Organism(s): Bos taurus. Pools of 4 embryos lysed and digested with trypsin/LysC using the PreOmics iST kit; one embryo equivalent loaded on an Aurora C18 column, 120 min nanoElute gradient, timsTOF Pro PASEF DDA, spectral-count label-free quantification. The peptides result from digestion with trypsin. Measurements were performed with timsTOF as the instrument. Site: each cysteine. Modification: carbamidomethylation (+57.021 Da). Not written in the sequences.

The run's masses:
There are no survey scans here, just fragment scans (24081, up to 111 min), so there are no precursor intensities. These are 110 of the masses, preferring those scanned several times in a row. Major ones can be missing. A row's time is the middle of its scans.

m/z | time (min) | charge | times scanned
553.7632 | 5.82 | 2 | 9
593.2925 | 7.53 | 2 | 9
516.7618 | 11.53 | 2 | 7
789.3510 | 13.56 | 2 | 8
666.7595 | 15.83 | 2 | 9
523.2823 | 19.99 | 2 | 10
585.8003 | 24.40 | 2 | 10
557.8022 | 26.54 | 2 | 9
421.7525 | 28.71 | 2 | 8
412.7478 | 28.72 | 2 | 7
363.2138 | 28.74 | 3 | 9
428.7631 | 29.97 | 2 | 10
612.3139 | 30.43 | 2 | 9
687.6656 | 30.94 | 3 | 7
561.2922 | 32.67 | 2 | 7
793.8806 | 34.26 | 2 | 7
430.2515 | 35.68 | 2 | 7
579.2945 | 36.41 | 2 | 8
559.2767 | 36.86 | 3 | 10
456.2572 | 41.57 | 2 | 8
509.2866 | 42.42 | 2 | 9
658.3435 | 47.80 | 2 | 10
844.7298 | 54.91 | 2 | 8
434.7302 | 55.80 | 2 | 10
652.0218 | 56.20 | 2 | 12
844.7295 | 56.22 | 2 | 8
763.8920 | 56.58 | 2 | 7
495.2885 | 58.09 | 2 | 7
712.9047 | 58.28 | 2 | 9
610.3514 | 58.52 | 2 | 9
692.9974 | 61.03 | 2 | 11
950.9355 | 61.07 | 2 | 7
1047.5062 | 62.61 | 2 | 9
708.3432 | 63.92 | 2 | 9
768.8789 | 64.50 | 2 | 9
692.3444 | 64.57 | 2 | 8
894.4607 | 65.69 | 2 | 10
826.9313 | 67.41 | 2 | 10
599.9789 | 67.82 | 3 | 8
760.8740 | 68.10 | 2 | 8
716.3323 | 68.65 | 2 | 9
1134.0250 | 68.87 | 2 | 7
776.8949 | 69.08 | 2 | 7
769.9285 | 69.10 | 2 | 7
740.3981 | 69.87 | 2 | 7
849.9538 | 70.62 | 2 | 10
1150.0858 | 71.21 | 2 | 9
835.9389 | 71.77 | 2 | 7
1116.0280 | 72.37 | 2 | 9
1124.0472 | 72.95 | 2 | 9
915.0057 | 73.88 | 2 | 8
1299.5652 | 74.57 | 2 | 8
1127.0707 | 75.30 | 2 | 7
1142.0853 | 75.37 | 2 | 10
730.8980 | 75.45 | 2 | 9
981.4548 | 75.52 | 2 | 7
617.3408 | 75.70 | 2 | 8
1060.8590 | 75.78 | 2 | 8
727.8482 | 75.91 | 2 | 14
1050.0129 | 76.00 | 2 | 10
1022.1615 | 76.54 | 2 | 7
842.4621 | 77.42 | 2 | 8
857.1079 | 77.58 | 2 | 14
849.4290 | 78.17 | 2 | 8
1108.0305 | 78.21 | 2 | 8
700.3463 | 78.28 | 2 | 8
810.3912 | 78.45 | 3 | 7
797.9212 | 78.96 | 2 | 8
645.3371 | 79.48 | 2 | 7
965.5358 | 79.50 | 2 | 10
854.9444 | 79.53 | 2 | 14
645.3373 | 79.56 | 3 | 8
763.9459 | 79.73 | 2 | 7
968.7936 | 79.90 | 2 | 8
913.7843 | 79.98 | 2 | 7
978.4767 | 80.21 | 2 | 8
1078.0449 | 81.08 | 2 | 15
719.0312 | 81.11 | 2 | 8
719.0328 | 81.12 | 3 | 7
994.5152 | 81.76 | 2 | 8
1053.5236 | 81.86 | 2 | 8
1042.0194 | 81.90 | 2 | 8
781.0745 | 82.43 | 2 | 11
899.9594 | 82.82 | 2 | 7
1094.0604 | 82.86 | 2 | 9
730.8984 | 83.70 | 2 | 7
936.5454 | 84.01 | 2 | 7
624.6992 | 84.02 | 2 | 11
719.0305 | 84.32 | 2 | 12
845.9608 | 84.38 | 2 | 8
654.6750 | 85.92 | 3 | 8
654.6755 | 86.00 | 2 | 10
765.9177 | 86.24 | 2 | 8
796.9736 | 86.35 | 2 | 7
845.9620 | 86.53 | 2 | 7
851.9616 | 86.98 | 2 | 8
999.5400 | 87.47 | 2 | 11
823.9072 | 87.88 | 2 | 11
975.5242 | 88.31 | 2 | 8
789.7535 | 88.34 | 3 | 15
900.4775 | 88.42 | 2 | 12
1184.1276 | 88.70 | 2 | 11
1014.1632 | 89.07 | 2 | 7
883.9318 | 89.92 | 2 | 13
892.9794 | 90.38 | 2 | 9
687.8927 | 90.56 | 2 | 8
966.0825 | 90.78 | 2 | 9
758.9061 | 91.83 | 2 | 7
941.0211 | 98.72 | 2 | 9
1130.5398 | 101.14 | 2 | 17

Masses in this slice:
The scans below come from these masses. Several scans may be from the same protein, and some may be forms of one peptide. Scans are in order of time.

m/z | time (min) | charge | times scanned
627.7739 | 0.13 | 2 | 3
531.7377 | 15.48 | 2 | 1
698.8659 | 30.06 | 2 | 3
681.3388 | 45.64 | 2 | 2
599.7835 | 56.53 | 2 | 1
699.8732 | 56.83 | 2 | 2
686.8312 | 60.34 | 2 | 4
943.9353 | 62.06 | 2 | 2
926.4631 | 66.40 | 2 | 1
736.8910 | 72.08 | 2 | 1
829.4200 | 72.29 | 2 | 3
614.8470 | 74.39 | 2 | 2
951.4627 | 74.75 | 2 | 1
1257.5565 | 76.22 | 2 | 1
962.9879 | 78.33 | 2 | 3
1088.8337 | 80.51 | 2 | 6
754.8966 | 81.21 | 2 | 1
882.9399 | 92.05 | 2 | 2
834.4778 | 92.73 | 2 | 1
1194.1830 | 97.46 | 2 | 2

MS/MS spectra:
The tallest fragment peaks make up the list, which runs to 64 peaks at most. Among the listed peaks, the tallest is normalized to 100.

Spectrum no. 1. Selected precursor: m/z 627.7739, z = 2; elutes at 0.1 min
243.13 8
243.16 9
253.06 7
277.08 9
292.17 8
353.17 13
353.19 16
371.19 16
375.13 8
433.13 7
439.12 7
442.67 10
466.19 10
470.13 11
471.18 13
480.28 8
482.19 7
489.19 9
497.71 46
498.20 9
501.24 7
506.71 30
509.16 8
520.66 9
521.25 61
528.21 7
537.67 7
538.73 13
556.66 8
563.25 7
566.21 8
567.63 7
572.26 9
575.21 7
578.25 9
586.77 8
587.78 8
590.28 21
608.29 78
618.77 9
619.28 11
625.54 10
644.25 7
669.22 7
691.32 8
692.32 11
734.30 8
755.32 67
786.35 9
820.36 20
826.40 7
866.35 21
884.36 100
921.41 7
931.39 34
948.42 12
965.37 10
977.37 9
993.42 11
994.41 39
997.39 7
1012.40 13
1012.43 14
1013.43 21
Peak labels:
  243.13 b2+
  277.08 internal EM(+15.99)
  353.19 b3-H2O+
  371.19 b3+
  497.71 y9-H2O++
  498.20 y9-NH3++
  506.71 y9++
  521.25 y5+
  563.25 y10++
  590.28 y6-H2O+
  608.29 y6+
  618.77 p-H2O++
  619.28 p-NH3++
  691.32 y7-CH4SO+
  734.30 b6+
  755.32 y7+
  820.36 y8-CH4SO+
  866.35 y8-H2O+
  884.36 y8+
  948.42 y9-CH4SO+
  994.41 y9-H2O+
  1012.43 y9+
Proposed sequence: ELQEM(+15.99)STEGSK
Estimated confidence: confident
From: Clusterin (CLU, P17697)

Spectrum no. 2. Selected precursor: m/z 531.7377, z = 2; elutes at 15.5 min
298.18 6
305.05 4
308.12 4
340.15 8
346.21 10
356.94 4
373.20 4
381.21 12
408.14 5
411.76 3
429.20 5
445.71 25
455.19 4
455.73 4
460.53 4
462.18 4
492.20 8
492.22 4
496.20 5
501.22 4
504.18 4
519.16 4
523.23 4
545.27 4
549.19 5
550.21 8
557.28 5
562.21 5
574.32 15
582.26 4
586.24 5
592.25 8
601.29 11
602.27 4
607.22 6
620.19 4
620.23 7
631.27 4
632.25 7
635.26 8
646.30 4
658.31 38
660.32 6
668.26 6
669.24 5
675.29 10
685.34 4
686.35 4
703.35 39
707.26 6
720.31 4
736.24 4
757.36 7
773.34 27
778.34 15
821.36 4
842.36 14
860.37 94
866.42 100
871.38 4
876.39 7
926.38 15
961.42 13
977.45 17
Peak labels:
  308.12 internal GYS
  381.21 y3+
  455.19 internal GYSF
  462.18 b5+
  523.23 p-NH3++
  601.29 y5+
  658.31 y6+
  773.34 y7+
  842.36 y8-H2O+
  860.37 y8+
  961.42 y9+
Proposed sequence: TTSDGGYSFK
Estimated confidence: confident
From: Inhibin alpha chain (INHA, P07994)

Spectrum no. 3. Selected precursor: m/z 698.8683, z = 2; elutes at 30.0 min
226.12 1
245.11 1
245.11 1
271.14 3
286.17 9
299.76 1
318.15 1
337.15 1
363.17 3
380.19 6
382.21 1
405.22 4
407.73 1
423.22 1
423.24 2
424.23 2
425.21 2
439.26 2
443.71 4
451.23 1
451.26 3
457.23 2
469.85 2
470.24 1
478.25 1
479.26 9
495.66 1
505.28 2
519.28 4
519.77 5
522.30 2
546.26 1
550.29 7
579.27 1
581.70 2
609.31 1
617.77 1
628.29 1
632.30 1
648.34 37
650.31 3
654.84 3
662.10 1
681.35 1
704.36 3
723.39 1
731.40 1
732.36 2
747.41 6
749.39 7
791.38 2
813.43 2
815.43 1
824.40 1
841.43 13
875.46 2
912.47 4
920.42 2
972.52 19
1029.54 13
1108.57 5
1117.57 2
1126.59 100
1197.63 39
Peak labels:
  271.14 b3+
  286.17 y3+
  363.17 internal PQH
  380.19 internal PGPQ
  405.22 y4-H2O+
  423.24 y4+
  425.21 b5+
  478.25 y9-NH3++
  479.26 internal PGPQV
  632.30 b7-H2O+
  648.34 y6+
  650.31 b7+
  654.84 y13-NH3++
  732.36 b8-NH3+
  747.41 y7+
  749.39 b8+
  875.46 y8+
  972.52 y9+
  1029.54 y10+
  1126.59 y11+
  1197.63 y12+
Proposed sequence: AQAPGPQVPQHPVA
Estimated confidence: confident
From: Oocyte-expressed protein homolog (OOEP, A0JNQ6)

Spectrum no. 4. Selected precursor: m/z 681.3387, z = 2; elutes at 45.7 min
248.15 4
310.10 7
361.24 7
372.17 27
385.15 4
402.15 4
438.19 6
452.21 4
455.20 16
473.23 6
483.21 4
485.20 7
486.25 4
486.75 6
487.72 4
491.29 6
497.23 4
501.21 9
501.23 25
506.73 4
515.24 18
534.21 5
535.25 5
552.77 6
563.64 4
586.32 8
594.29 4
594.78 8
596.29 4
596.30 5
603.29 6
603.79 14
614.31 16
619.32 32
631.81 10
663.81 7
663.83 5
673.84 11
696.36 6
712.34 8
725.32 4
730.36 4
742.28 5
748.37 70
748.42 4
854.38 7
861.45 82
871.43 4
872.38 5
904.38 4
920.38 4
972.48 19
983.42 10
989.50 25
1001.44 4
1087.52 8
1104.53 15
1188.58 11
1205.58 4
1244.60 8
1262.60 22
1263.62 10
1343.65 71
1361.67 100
Peak labels:
  248.15 y2+
  361.24 y3+
  372.17 internal LEE
  473.23 a5+
  486.25 y8-H2O++
  486.75 y8-NH3++
  501.23 b5+
  552.77 y9++
  586.32 a6+
  594.29 y10-H2O++
  594.78 y10-NH3++
  596.30 b6-H2O+
  603.29 y10++
  614.31 b6+
  619.32 y5+
  631.81 y11++
  730.36 y6-H2O+
  748.37 y6+
  854.38 b8-H2O+
  861.45 y7+
  872.38 b8+
  972.48 y8-NH3+
  983.42 b9-H2O+
  989.50 y8+
  1001.44 b9+
  1087.52 y9-NH3+
  1104.53 y9+
  1188.58 y10-NH3+
  1205.58 y10+
  1244.60 y11-H2O+
  1262.60 y11+
  1361.67 p+
Proposed sequence: VGTDQLEEEITK
Estimated confidence: confident
From: Elongation factor 1-delta (EEF1D, A5D989)

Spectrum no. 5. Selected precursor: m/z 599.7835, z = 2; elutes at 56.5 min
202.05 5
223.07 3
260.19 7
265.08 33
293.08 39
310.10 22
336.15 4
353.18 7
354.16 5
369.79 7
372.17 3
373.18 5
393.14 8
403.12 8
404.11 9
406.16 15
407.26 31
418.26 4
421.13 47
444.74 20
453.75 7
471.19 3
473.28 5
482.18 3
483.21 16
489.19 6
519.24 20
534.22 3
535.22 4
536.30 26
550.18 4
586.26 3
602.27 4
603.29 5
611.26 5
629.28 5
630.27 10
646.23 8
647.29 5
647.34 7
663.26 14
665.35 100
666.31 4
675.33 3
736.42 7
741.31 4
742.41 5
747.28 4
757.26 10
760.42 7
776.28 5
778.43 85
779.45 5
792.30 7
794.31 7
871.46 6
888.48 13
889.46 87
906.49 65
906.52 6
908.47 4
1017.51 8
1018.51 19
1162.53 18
Peak labels:
  260.19 y2+
  265.08 a2+
  293.08 b2+
  393.14 a3+
  403.12 b3-H2O+
  404.11 b3-NH3+
  406.16 internal EEF
  407.26 y3+
  421.13 b3+
  444.74 y7-H2O++
  453.75 y7++
  519.24 internal LEEF
  534.22 b4+
  536.30 y4+
  646.23 b5-NH3+
  647.34 y5-H2O+
  663.26 b5+
  665.35 y5+
  760.42 y6-H2O+
  778.43 y6+
  792.30 b6+
  888.48 y7-H2O+
  889.46 y7-NH3+
  906.49 y7+
  1017.51 y8-H2O+
  1018.51 y8-NH3+
Proposed sequence: M(+31.99)EQLEEFLK
Estimated confidence: probable
From: Oocyte-expressed protein homolog (OOEP, A0JNQ6)

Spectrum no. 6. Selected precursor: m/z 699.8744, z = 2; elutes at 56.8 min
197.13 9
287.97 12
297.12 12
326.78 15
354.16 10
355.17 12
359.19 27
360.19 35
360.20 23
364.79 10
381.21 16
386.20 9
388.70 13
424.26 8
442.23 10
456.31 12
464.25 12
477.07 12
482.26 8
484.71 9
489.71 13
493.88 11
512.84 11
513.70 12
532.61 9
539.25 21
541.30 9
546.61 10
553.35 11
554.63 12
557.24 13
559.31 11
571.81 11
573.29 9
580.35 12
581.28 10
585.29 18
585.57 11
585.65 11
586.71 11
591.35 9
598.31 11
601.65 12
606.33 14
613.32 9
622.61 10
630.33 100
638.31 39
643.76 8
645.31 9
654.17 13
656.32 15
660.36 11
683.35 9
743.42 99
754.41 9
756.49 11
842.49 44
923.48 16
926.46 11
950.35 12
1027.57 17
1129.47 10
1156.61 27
Peak labels:
  354.16 b3-H2O+
  359.19 y3+
  539.25 b5-H2O+
  541.30 y5-H2O+
  557.24 b5+
  559.31 y5+
  613.32 y6-NH3+
  630.33 y6+
  638.31 b6-H2O+
  656.32 b6+
  743.42 y7+
  842.49 y8+
  923.48 b9-H2O+
  1027.57 y10+
  1156.61 y11+
Proposed sequence: ELEANVLATVPDK
Estimated confidence: confident
From: Structural maintenance of chromosomes protein (SMC4, E1BMZ9)

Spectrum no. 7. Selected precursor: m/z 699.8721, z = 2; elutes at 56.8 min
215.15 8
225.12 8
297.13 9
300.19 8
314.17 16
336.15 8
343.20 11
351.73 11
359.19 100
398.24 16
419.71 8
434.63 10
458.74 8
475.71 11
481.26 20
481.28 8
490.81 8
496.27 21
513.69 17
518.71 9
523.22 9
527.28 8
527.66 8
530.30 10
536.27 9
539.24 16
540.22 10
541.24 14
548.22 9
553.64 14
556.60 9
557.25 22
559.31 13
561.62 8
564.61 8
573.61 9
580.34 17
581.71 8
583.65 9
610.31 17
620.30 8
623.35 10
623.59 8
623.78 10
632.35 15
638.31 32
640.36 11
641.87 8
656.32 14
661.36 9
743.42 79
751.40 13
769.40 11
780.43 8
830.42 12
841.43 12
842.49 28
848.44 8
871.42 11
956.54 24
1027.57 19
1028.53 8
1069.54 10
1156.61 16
Same precursor as scan 6 and at about the same time. The peaks in common include that scan's b5+, b6+, y3+, y5+, y7+, y8+, y10+ and y11+.
Peak labels:
  225.12 b2-H2O+
  314.17 internal LEA
  359.19 y3+
  398.24 internal ANVL
  539.24 b5-H2O+
  540.22 b5-NH3+
  557.25 b5+
  559.31 y5+
  638.31 b6-H2O+
  656.32 b6+
  743.42 y7+
  751.40 b7-H2O+
  769.40 b7+
  842.49 y8+
  956.54 y9+
  1027.57 y10+
  1156.61 y11+
Proposed sequence: ELEANVLATVPDK
Estimated confidence: confident
From: Structural maintenance of chromosomes protein (SMC4, E1BMZ9)

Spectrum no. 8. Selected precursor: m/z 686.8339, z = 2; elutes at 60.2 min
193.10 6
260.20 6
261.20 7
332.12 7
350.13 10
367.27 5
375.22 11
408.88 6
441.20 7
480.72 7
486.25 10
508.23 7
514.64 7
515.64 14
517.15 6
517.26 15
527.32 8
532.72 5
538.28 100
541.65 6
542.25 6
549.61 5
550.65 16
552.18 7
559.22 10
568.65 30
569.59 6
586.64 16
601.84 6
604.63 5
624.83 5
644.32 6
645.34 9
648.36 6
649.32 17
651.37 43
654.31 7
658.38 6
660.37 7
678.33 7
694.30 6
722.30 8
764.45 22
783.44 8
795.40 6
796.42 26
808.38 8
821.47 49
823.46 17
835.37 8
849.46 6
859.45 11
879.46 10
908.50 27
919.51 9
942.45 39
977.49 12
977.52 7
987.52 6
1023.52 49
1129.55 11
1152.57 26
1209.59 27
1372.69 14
Peak labels:
  193.10 a2+
  332.12 b3-H2O+
  350.13 b3+
  375.22 y3+
  538.28 y4+
  552.18 b5+
  651.37 y5+
  694.30 a7+
  722.30 b7+
  764.45 y6+
  821.47 y7+
  835.37 b8+
  908.50 y8+
  1023.52 y9+
  1152.57 y10+
  1209.59 y11+
Proposed sequence: YGEDSGLIYDLK
Estimated confidence: confident
From: Histidine--tRNA ligase, mitochondrial (HARS2, A5D7V9)

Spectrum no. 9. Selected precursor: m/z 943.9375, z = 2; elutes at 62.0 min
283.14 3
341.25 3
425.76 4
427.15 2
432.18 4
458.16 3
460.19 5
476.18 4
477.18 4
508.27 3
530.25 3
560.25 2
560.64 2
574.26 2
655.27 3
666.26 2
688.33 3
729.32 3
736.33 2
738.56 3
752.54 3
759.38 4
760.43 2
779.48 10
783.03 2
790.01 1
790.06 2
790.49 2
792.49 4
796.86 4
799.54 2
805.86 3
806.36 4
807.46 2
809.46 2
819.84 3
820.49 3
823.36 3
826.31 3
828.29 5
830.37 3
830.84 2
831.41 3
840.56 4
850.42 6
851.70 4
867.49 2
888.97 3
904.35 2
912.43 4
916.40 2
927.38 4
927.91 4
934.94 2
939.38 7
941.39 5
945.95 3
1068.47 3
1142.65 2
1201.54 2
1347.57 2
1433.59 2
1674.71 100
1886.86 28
Peak labels:
  666.26 y5+
  688.33 b7+
  826.31 y6+
  934.94 p-H2O++
  939.38 y7+
  1433.59 y11+
  1674.71 y14+
  1886.86 p+
Proposed sequence: VLPGSSM(+15.99)LFLCDM(+15.99)QEK
Estimated confidence: probable
From: Isochorismatase domain-containing protein 2 (ISOC2, Q32KX0)

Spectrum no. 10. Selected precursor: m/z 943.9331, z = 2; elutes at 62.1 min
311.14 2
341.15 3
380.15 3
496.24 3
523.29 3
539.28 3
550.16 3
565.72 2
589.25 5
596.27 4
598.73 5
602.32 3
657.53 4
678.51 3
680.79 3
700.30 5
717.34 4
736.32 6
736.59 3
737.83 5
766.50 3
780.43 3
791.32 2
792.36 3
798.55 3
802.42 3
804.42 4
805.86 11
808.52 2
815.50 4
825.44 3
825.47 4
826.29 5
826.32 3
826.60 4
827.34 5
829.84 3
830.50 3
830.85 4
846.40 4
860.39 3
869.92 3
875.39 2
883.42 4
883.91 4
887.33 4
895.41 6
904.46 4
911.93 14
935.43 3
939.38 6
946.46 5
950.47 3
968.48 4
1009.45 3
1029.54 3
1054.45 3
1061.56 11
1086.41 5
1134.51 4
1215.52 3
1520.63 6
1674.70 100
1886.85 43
Same precursor as scan 9 and at about the same time. Shared peaks include scan 9's y6+, y7+ and y14+.
Peak labels:
  523.29 b6-H2O+
  826.29 y6+
  911.93 p-CH4SO++
  935.43 p-NH3++
  939.38 y7+
  1061.56 b10+
  1520.63 y12+
  1674.70 y14+
  1886.85 p+
Proposed sequence: VLPGSSM(+15.99)LFLCDM(+15.99)QEK
Estimated confidence: probable
From: Isochorismatase domain-containing protein 2 (ISOC2, Q32KX0)

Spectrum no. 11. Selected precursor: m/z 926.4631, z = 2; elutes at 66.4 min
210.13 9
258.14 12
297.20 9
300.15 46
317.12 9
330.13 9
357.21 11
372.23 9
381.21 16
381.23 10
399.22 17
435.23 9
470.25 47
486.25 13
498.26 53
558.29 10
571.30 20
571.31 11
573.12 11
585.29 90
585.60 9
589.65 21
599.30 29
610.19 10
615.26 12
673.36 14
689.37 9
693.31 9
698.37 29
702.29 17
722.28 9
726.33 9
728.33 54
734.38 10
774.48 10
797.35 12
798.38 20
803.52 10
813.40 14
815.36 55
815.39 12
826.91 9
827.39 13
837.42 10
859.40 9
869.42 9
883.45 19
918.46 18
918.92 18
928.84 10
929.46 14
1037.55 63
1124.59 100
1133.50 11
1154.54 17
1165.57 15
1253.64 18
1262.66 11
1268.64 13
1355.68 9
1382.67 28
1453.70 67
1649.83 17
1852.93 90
Peak labels:
  300.15 b3+
  381.21 b4-H2O+
  399.22 b4+
  470.25 b5+
  498.26 y4+
  571.30 a6+
  585.29 y5+
  599.30 b6+
  698.37 y6+
  728.33 b7+
  797.35 b8-H2O+
  815.36 b8+
  1037.55 y9+
  1124.59 y10+
  1154.54 b11+
  1253.64 y11+
  1382.67 y12+
  1453.70 y13+
Proposed sequence: ADLVAEESPELLSPEPR
Estimated confidence: confident
From: Zinc transporter ZIP4 (SLC39A4, Q1KZG0)

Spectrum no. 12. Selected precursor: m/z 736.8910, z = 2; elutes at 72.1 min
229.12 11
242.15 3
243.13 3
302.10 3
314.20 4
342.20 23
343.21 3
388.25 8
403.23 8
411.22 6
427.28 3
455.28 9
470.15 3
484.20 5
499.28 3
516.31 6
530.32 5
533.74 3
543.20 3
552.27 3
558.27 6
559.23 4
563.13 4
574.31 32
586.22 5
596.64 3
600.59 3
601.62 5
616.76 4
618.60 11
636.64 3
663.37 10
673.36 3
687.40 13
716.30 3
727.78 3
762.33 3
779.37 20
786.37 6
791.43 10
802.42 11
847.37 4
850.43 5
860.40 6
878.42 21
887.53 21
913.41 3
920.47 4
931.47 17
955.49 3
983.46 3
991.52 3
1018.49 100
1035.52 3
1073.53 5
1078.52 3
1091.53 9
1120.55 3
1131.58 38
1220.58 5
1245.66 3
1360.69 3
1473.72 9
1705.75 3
Peak labels:
  229.12 b2+
  242.15 internal LQ
  314.20 a3+
  342.20 b3+
  388.25 y3+
  455.28 b4+
  499.28 y4-H2O+
  574.31 y5+
  687.40 y6+
  786.37 b7+
  802.42 y7+
  931.47 y8+
  1018.49 y9+
  1131.58 y10+
Proposed sequence: LDIISEDIGELQK
Estimated confidence: confident
From: 54 kDa nucleoporin (NUP54, A0AAA9TE19)

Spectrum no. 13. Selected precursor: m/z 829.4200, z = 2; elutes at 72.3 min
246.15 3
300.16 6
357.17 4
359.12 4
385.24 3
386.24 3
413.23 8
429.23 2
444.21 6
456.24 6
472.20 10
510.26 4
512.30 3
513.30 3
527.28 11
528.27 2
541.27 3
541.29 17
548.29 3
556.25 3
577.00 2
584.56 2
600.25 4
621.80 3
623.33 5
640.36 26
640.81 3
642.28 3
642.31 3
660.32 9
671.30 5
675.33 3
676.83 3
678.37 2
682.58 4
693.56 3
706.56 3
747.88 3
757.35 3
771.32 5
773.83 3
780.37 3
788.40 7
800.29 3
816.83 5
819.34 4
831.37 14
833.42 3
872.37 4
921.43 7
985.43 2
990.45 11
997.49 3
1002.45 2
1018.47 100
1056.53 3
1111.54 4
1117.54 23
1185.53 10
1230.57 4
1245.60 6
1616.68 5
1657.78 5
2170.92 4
Peak labels:
  300.16 b3+
  357.17 internal DIQ
  413.23 b4+
  456.24 internal DIQV
  513.30 a5+
  541.29 b5+
  623.33 b6-NH3+
  640.36 b6+
  642.28 internal PNFPAD
  642.31 y6-H2O+
  660.32 y6+
  921.43 y8+
  1018.47 y9+
  1117.54 y10+
  1245.60 y11+
Proposed sequence: ALDIQVPNFPADETK
Estimated confidence: probable
From: Glutamine--tRNA ligase (QARS1, Q3MHH4)

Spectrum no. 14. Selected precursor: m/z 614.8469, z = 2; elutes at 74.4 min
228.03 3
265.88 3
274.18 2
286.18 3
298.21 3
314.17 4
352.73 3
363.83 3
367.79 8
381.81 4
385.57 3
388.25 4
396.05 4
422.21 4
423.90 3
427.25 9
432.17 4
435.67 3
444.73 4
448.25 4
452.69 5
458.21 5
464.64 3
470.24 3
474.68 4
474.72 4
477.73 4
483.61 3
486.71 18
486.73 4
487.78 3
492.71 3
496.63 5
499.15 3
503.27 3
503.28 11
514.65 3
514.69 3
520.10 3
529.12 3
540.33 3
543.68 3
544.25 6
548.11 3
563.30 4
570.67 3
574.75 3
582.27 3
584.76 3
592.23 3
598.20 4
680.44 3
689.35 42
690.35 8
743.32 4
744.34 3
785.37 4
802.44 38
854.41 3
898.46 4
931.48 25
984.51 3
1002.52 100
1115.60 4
Peak labels:
  298.21 b3+
  314.17 internal IAE
  388.25 y4+
  427.25 b4+
  503.28 y5+
  540.33 b5+
  689.35 y6+
  802.44 y7+
  931.48 y8+
  984.51 y9-H2O+
  1002.52 y9+
  1115.60 y10+
Proposed sequence: LIAELWDAGIK
Estimated confidence: confident
From: Histidine--tRNA ligase, mitochondrial (HARS2, A5D7V9)

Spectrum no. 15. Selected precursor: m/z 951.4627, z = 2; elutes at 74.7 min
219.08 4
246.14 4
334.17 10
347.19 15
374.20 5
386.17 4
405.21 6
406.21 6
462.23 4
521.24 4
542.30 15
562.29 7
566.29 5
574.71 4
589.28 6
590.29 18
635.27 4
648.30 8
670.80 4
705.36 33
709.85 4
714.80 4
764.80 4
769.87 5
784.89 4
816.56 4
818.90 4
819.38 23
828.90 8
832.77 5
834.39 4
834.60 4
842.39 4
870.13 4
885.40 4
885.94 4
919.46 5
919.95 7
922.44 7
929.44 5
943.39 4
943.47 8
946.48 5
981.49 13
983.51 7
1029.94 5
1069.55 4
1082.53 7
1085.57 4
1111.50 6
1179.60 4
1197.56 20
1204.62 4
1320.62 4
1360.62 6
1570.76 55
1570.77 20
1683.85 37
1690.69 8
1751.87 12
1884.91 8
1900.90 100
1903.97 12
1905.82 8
Peak labels:
  219.08 b2+
  374.20 internal PLY
  542.30 b5+
  566.29 y4+
  590.29 y11-H2O++
  705.36 b6+
  919.46 p-CH4SO++
  981.49 y9+
  1082.53 y10+
  1197.56 y11+
  1360.62 y12+
  1570.77 y14+
  1683.85 y15+
Proposed sequence: AM(+15.99)LPLYDTGSGTIYDLR
Estimated confidence: probable
From: D-glucuronyl C5-epimerase (GLCE, O18756)

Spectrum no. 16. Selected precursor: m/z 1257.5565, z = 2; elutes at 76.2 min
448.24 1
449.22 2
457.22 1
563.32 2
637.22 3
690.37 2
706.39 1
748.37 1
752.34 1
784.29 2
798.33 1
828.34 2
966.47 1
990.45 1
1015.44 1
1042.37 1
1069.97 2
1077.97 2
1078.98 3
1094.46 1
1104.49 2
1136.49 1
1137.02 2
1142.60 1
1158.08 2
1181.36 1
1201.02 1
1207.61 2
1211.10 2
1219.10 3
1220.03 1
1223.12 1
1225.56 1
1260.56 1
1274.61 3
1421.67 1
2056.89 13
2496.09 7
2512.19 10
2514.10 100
Peak labels:
  448.24 y3+
  690.37 y5+
  752.34 b7-CH4SO+
  798.33 b7-H2O+
  1069.97 y18-H2O++
  1078.98 y18++
  1104.49 y9+
  1136.49 y19++
  1201.02 y20++
  1225.56 p-CH4SO++
  1274.61 y11+
  1421.67 y12+
  2514.10 p+
Proposed sequence: LEDVPDM(+15.99)NYFAVNNEGEICIR
Estimated confidence: probable
From: Long-chain-fatty-acid--CoA ligase (ACSL5, A0AAA9U1A1)

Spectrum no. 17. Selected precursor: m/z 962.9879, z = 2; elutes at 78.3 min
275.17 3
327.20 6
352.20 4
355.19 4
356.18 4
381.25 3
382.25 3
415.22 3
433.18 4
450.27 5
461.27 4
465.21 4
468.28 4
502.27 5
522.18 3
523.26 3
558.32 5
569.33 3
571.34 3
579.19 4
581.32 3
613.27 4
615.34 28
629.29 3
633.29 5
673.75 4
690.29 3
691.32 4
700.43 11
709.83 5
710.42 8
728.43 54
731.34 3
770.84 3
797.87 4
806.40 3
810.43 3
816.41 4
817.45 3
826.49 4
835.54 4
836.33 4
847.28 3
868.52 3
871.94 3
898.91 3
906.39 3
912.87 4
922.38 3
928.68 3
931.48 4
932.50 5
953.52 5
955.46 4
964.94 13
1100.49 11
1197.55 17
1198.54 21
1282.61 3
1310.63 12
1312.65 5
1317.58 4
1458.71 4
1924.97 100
Peak labels:
  381.25 internal PGII
  450.27 b5-H2O+
  468.28 b5+
  615.34 b6+
  700.43 a7+
  710.42 b7-H2O+
  728.43 b7+
  816.41 y8-CH4SO+
  1100.49 y10+
  1197.55 y11+
  1310.63 y12+
  1924.97 p+
Proposed sequence: SPGIIFIPGYISNM(+15.99)NGTK
Estimated confidence: possible
From: Palmitoyl-protein thioesterase ABHD10, mitochondrial (ABHD10, Q5E9H9), if the peptide is right

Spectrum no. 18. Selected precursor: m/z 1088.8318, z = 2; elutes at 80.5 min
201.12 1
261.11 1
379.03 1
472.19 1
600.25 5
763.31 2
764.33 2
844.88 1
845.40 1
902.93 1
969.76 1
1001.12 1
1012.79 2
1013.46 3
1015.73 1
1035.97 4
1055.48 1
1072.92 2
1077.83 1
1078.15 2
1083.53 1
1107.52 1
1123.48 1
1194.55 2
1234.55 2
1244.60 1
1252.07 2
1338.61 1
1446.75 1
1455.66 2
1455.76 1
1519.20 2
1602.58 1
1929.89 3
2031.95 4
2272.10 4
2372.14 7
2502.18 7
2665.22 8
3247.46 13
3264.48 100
Peak labels: no assignments
Proposed sequence: unknown

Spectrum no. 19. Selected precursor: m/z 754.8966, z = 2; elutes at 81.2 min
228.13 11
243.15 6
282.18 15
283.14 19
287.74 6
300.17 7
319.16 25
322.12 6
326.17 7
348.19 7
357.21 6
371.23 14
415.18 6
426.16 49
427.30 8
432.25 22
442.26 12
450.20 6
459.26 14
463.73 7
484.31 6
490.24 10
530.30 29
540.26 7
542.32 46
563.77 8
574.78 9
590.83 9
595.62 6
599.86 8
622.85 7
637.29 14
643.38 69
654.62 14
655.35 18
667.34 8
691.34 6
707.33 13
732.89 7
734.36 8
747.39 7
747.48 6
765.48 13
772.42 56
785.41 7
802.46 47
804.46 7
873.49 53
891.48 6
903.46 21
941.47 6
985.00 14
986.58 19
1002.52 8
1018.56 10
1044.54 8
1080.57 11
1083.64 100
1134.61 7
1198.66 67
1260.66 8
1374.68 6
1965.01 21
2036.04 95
Peak labels:
  282.18 internal PLA
  283.14 a2+
  319.16 y3+
  326.17 internal DPL
  426.16 b3+
  432.25 y4+
  542.32 y11++
  590.83 y12-H2O++
  707.33 b6+
  802.46 y8+
  873.49 y9+
  986.58 y10+
  1083.64 y11+
  1198.66 y12+
Proposed sequence: FYDPLAGTVLIDGK
Estimated confidence: confident
From: ATP binding cassette subfamily B member 1 (ABCB1, A0A3Q1MB23)
Apparently also in the isolation window: NIAVNQLHNSGIVMEIANGLR, charge 3, m/z 755.07; its peaks: b2+ 228.13, y4+ 459.26, y5+ 530.30, y6+ 643.38, y7+ 772.42, y8+ 903.46, y18+ 1965.01, y19+ 2036.04

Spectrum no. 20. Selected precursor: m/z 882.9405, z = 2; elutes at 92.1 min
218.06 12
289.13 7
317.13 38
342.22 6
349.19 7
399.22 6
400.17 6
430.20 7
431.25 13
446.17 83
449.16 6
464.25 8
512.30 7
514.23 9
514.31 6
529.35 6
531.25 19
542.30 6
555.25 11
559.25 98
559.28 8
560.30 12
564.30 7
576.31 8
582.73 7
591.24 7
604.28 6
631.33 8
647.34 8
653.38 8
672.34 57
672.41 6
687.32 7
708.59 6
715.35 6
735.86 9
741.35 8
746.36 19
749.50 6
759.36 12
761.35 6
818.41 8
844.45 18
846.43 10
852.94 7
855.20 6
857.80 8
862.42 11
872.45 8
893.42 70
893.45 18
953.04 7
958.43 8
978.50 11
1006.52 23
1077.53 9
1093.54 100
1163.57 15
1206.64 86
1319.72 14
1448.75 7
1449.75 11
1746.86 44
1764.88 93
Peak labels:
  218.06 b2+
  289.13 a3+
  317.13 b3+
  431.25 y4+
  446.17 b4+
  531.25 a5+
  542.30 y5-H2O+
  559.25 b5+
  560.30 y5+
  631.33 y6+
  672.34 b6+
  741.35 b7-H2O+
  746.36 y7+
  759.36 b7+
  844.45 a8+
  872.45 b8+
  893.45 y8+
  1006.52 y9+
  1093.54 y10+
  1206.64 y11+
  1319.72 y12+
  1448.75 y13+
  1449.75 y13+ isotope
  1764.88 p+
Proposed sequence: CGVEILSLFDAENLGK
Estimated confidence: confident
From: Long-chain-fatty-acid--CoA ligase (ACSL5, A0AAA9U1A1)

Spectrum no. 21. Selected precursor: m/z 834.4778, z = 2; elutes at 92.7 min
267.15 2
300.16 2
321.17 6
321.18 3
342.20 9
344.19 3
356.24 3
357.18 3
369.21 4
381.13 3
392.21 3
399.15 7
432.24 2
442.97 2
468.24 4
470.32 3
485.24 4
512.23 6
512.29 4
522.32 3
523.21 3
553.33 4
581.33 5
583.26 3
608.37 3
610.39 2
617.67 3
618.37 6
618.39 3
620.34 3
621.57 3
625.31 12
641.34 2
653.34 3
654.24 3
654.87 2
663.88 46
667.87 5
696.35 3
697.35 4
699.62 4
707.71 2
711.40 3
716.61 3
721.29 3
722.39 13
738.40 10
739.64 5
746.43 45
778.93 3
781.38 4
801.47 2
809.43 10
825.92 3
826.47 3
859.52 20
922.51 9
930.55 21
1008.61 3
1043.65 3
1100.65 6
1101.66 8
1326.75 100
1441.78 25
Peak labels:
  321.18 y3+
  342.20 b3+
  392.21 y4+
  399.15 internal DPEG
  468.24 internal PEGLA
  522.32 y11++
  581.33 internal PEGLAL
  618.37 y6+
  625.31 b6+
  654.87 y14-H2O++
  663.88 y14++
  738.40 b7+
  746.43 y8+
  809.43 b8+
  859.52 y9+
  922.51 b9+
  930.55 y10+
  1043.65 y11+
  1100.65 y12+
  1101.66 y12+ isotope
  1326.75 y14+
  1441.78 y15+
Proposed sequence: ILDPEGLALGALIASSK
Estimated confidence: confident
From: pre-rRNA processing protein FTSJ3 (FTSJ3, F1MY97)

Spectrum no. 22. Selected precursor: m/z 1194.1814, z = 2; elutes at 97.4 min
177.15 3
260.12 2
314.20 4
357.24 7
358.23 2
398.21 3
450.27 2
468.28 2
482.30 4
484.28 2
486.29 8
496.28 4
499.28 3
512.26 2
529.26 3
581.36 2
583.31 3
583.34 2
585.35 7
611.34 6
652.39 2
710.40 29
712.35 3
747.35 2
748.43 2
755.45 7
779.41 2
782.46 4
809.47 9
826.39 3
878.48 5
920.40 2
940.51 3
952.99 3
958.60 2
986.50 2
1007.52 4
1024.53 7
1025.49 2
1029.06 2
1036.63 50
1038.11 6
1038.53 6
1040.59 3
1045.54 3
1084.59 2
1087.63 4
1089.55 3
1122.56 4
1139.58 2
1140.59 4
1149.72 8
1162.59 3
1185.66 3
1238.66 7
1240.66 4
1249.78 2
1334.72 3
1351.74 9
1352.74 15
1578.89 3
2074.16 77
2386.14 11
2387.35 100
Peak labels:
  357.24 y3+
  468.28 y4-H2O+
  482.30 b5+
  486.29 y4+
  496.28 internal PAEVV
  583.31 internal PAEVVS
  583.34 a6+
  585.35 y5+
  611.34 b6+
  710.40 b7+
  755.45 y7+
  809.47 b8+
  878.48 b9-H2O+
  1007.52 b10-H2O+
  1029.06 y20-NH3++
  1036.63 y10+
  1122.56 b11-NH3+
  1139.58 b11+
  1149.72 y11+
  1185.66 p-NH3++
  1238.66 b12+
  1334.72 b13-NH3+
  1351.74 b13+
  1352.74 b13+ isotope
  1578.89 y15+
  2074.16 y20+
  2387.35 p+
Proposed sequence: TLVPAEVVSENVIPALGLVEPIK
Estimated confidence: probable
From: Prosaposin (PSAP, P26779)

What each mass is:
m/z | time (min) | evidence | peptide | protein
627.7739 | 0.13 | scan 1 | ELQEM(+15.99)STEGSK | CLU
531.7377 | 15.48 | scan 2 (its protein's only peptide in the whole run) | TTSDGGYSFK | INHA (rests on one peptide)
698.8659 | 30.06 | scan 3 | AQAPGPQVPQHPVA | OOEP
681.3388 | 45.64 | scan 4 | VGTDQLEEEITK | EEF1D
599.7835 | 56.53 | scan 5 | M(+31.99)EQLEEFLK | OOEP
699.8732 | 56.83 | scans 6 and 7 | ELEANVLATVPDK | SMC4
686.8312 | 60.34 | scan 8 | YGEDSGLIYDLK | HARS2
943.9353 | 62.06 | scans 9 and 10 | VLPGSSM(+15.99)LFLCDM(+15.99)QEK | ISOC2
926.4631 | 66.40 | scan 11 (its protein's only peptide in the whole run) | ADLVAEESPELLSPEPR | SLC39A4 (rests on one peptide)
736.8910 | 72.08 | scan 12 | LDIISEDIGELQK | NUP54
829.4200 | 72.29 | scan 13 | ALDIQVPNFPADETK | QARS1
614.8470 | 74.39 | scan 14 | LIAELWDAGIK | HARS2
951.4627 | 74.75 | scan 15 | AM(+15.99)LPLYDTGSGTIYDLR | GLCE
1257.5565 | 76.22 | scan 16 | LEDVPDM(+15.99)NYFAVNNEGEICIR | ACSL5
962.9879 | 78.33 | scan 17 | SPGIIFIPGYISNM(+15.99)NGTK (uncertain) | ABHD10, if the peptide is right
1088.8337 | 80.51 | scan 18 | unassigned | -
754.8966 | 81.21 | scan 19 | FYDPLAGTVLIDGK | ABCB1
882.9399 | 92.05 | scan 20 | CGVEILSLFDAENLGK | ACSL5
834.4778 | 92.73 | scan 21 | ILDPEGLALGALIASSK | FTSJ3
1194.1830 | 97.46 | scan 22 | TLVPAEVVSENVIPALGLVEPIK | PSAP

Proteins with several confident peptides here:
- Scans 3 and 5: 2 peptides of Oocyte-expressed protein homolog (OOEP, A0JNQ6). These scans cover residues 118-140 of its 140 residues.
- Scans 8 and 14: 2 peptides of Histidine--tRNA ligase, mitochondrial (HARS2, A5D7V9). These scans cover residues 108-119 and 428-438 of its 506 residues.
- Scans 16 and 20: 2 peptides of Long-chain-fatty-acid--CoA ligase (ACSL5, A0AAA9U1A1). These scans cover residues 259-274 and 509-529 of its 716 residues.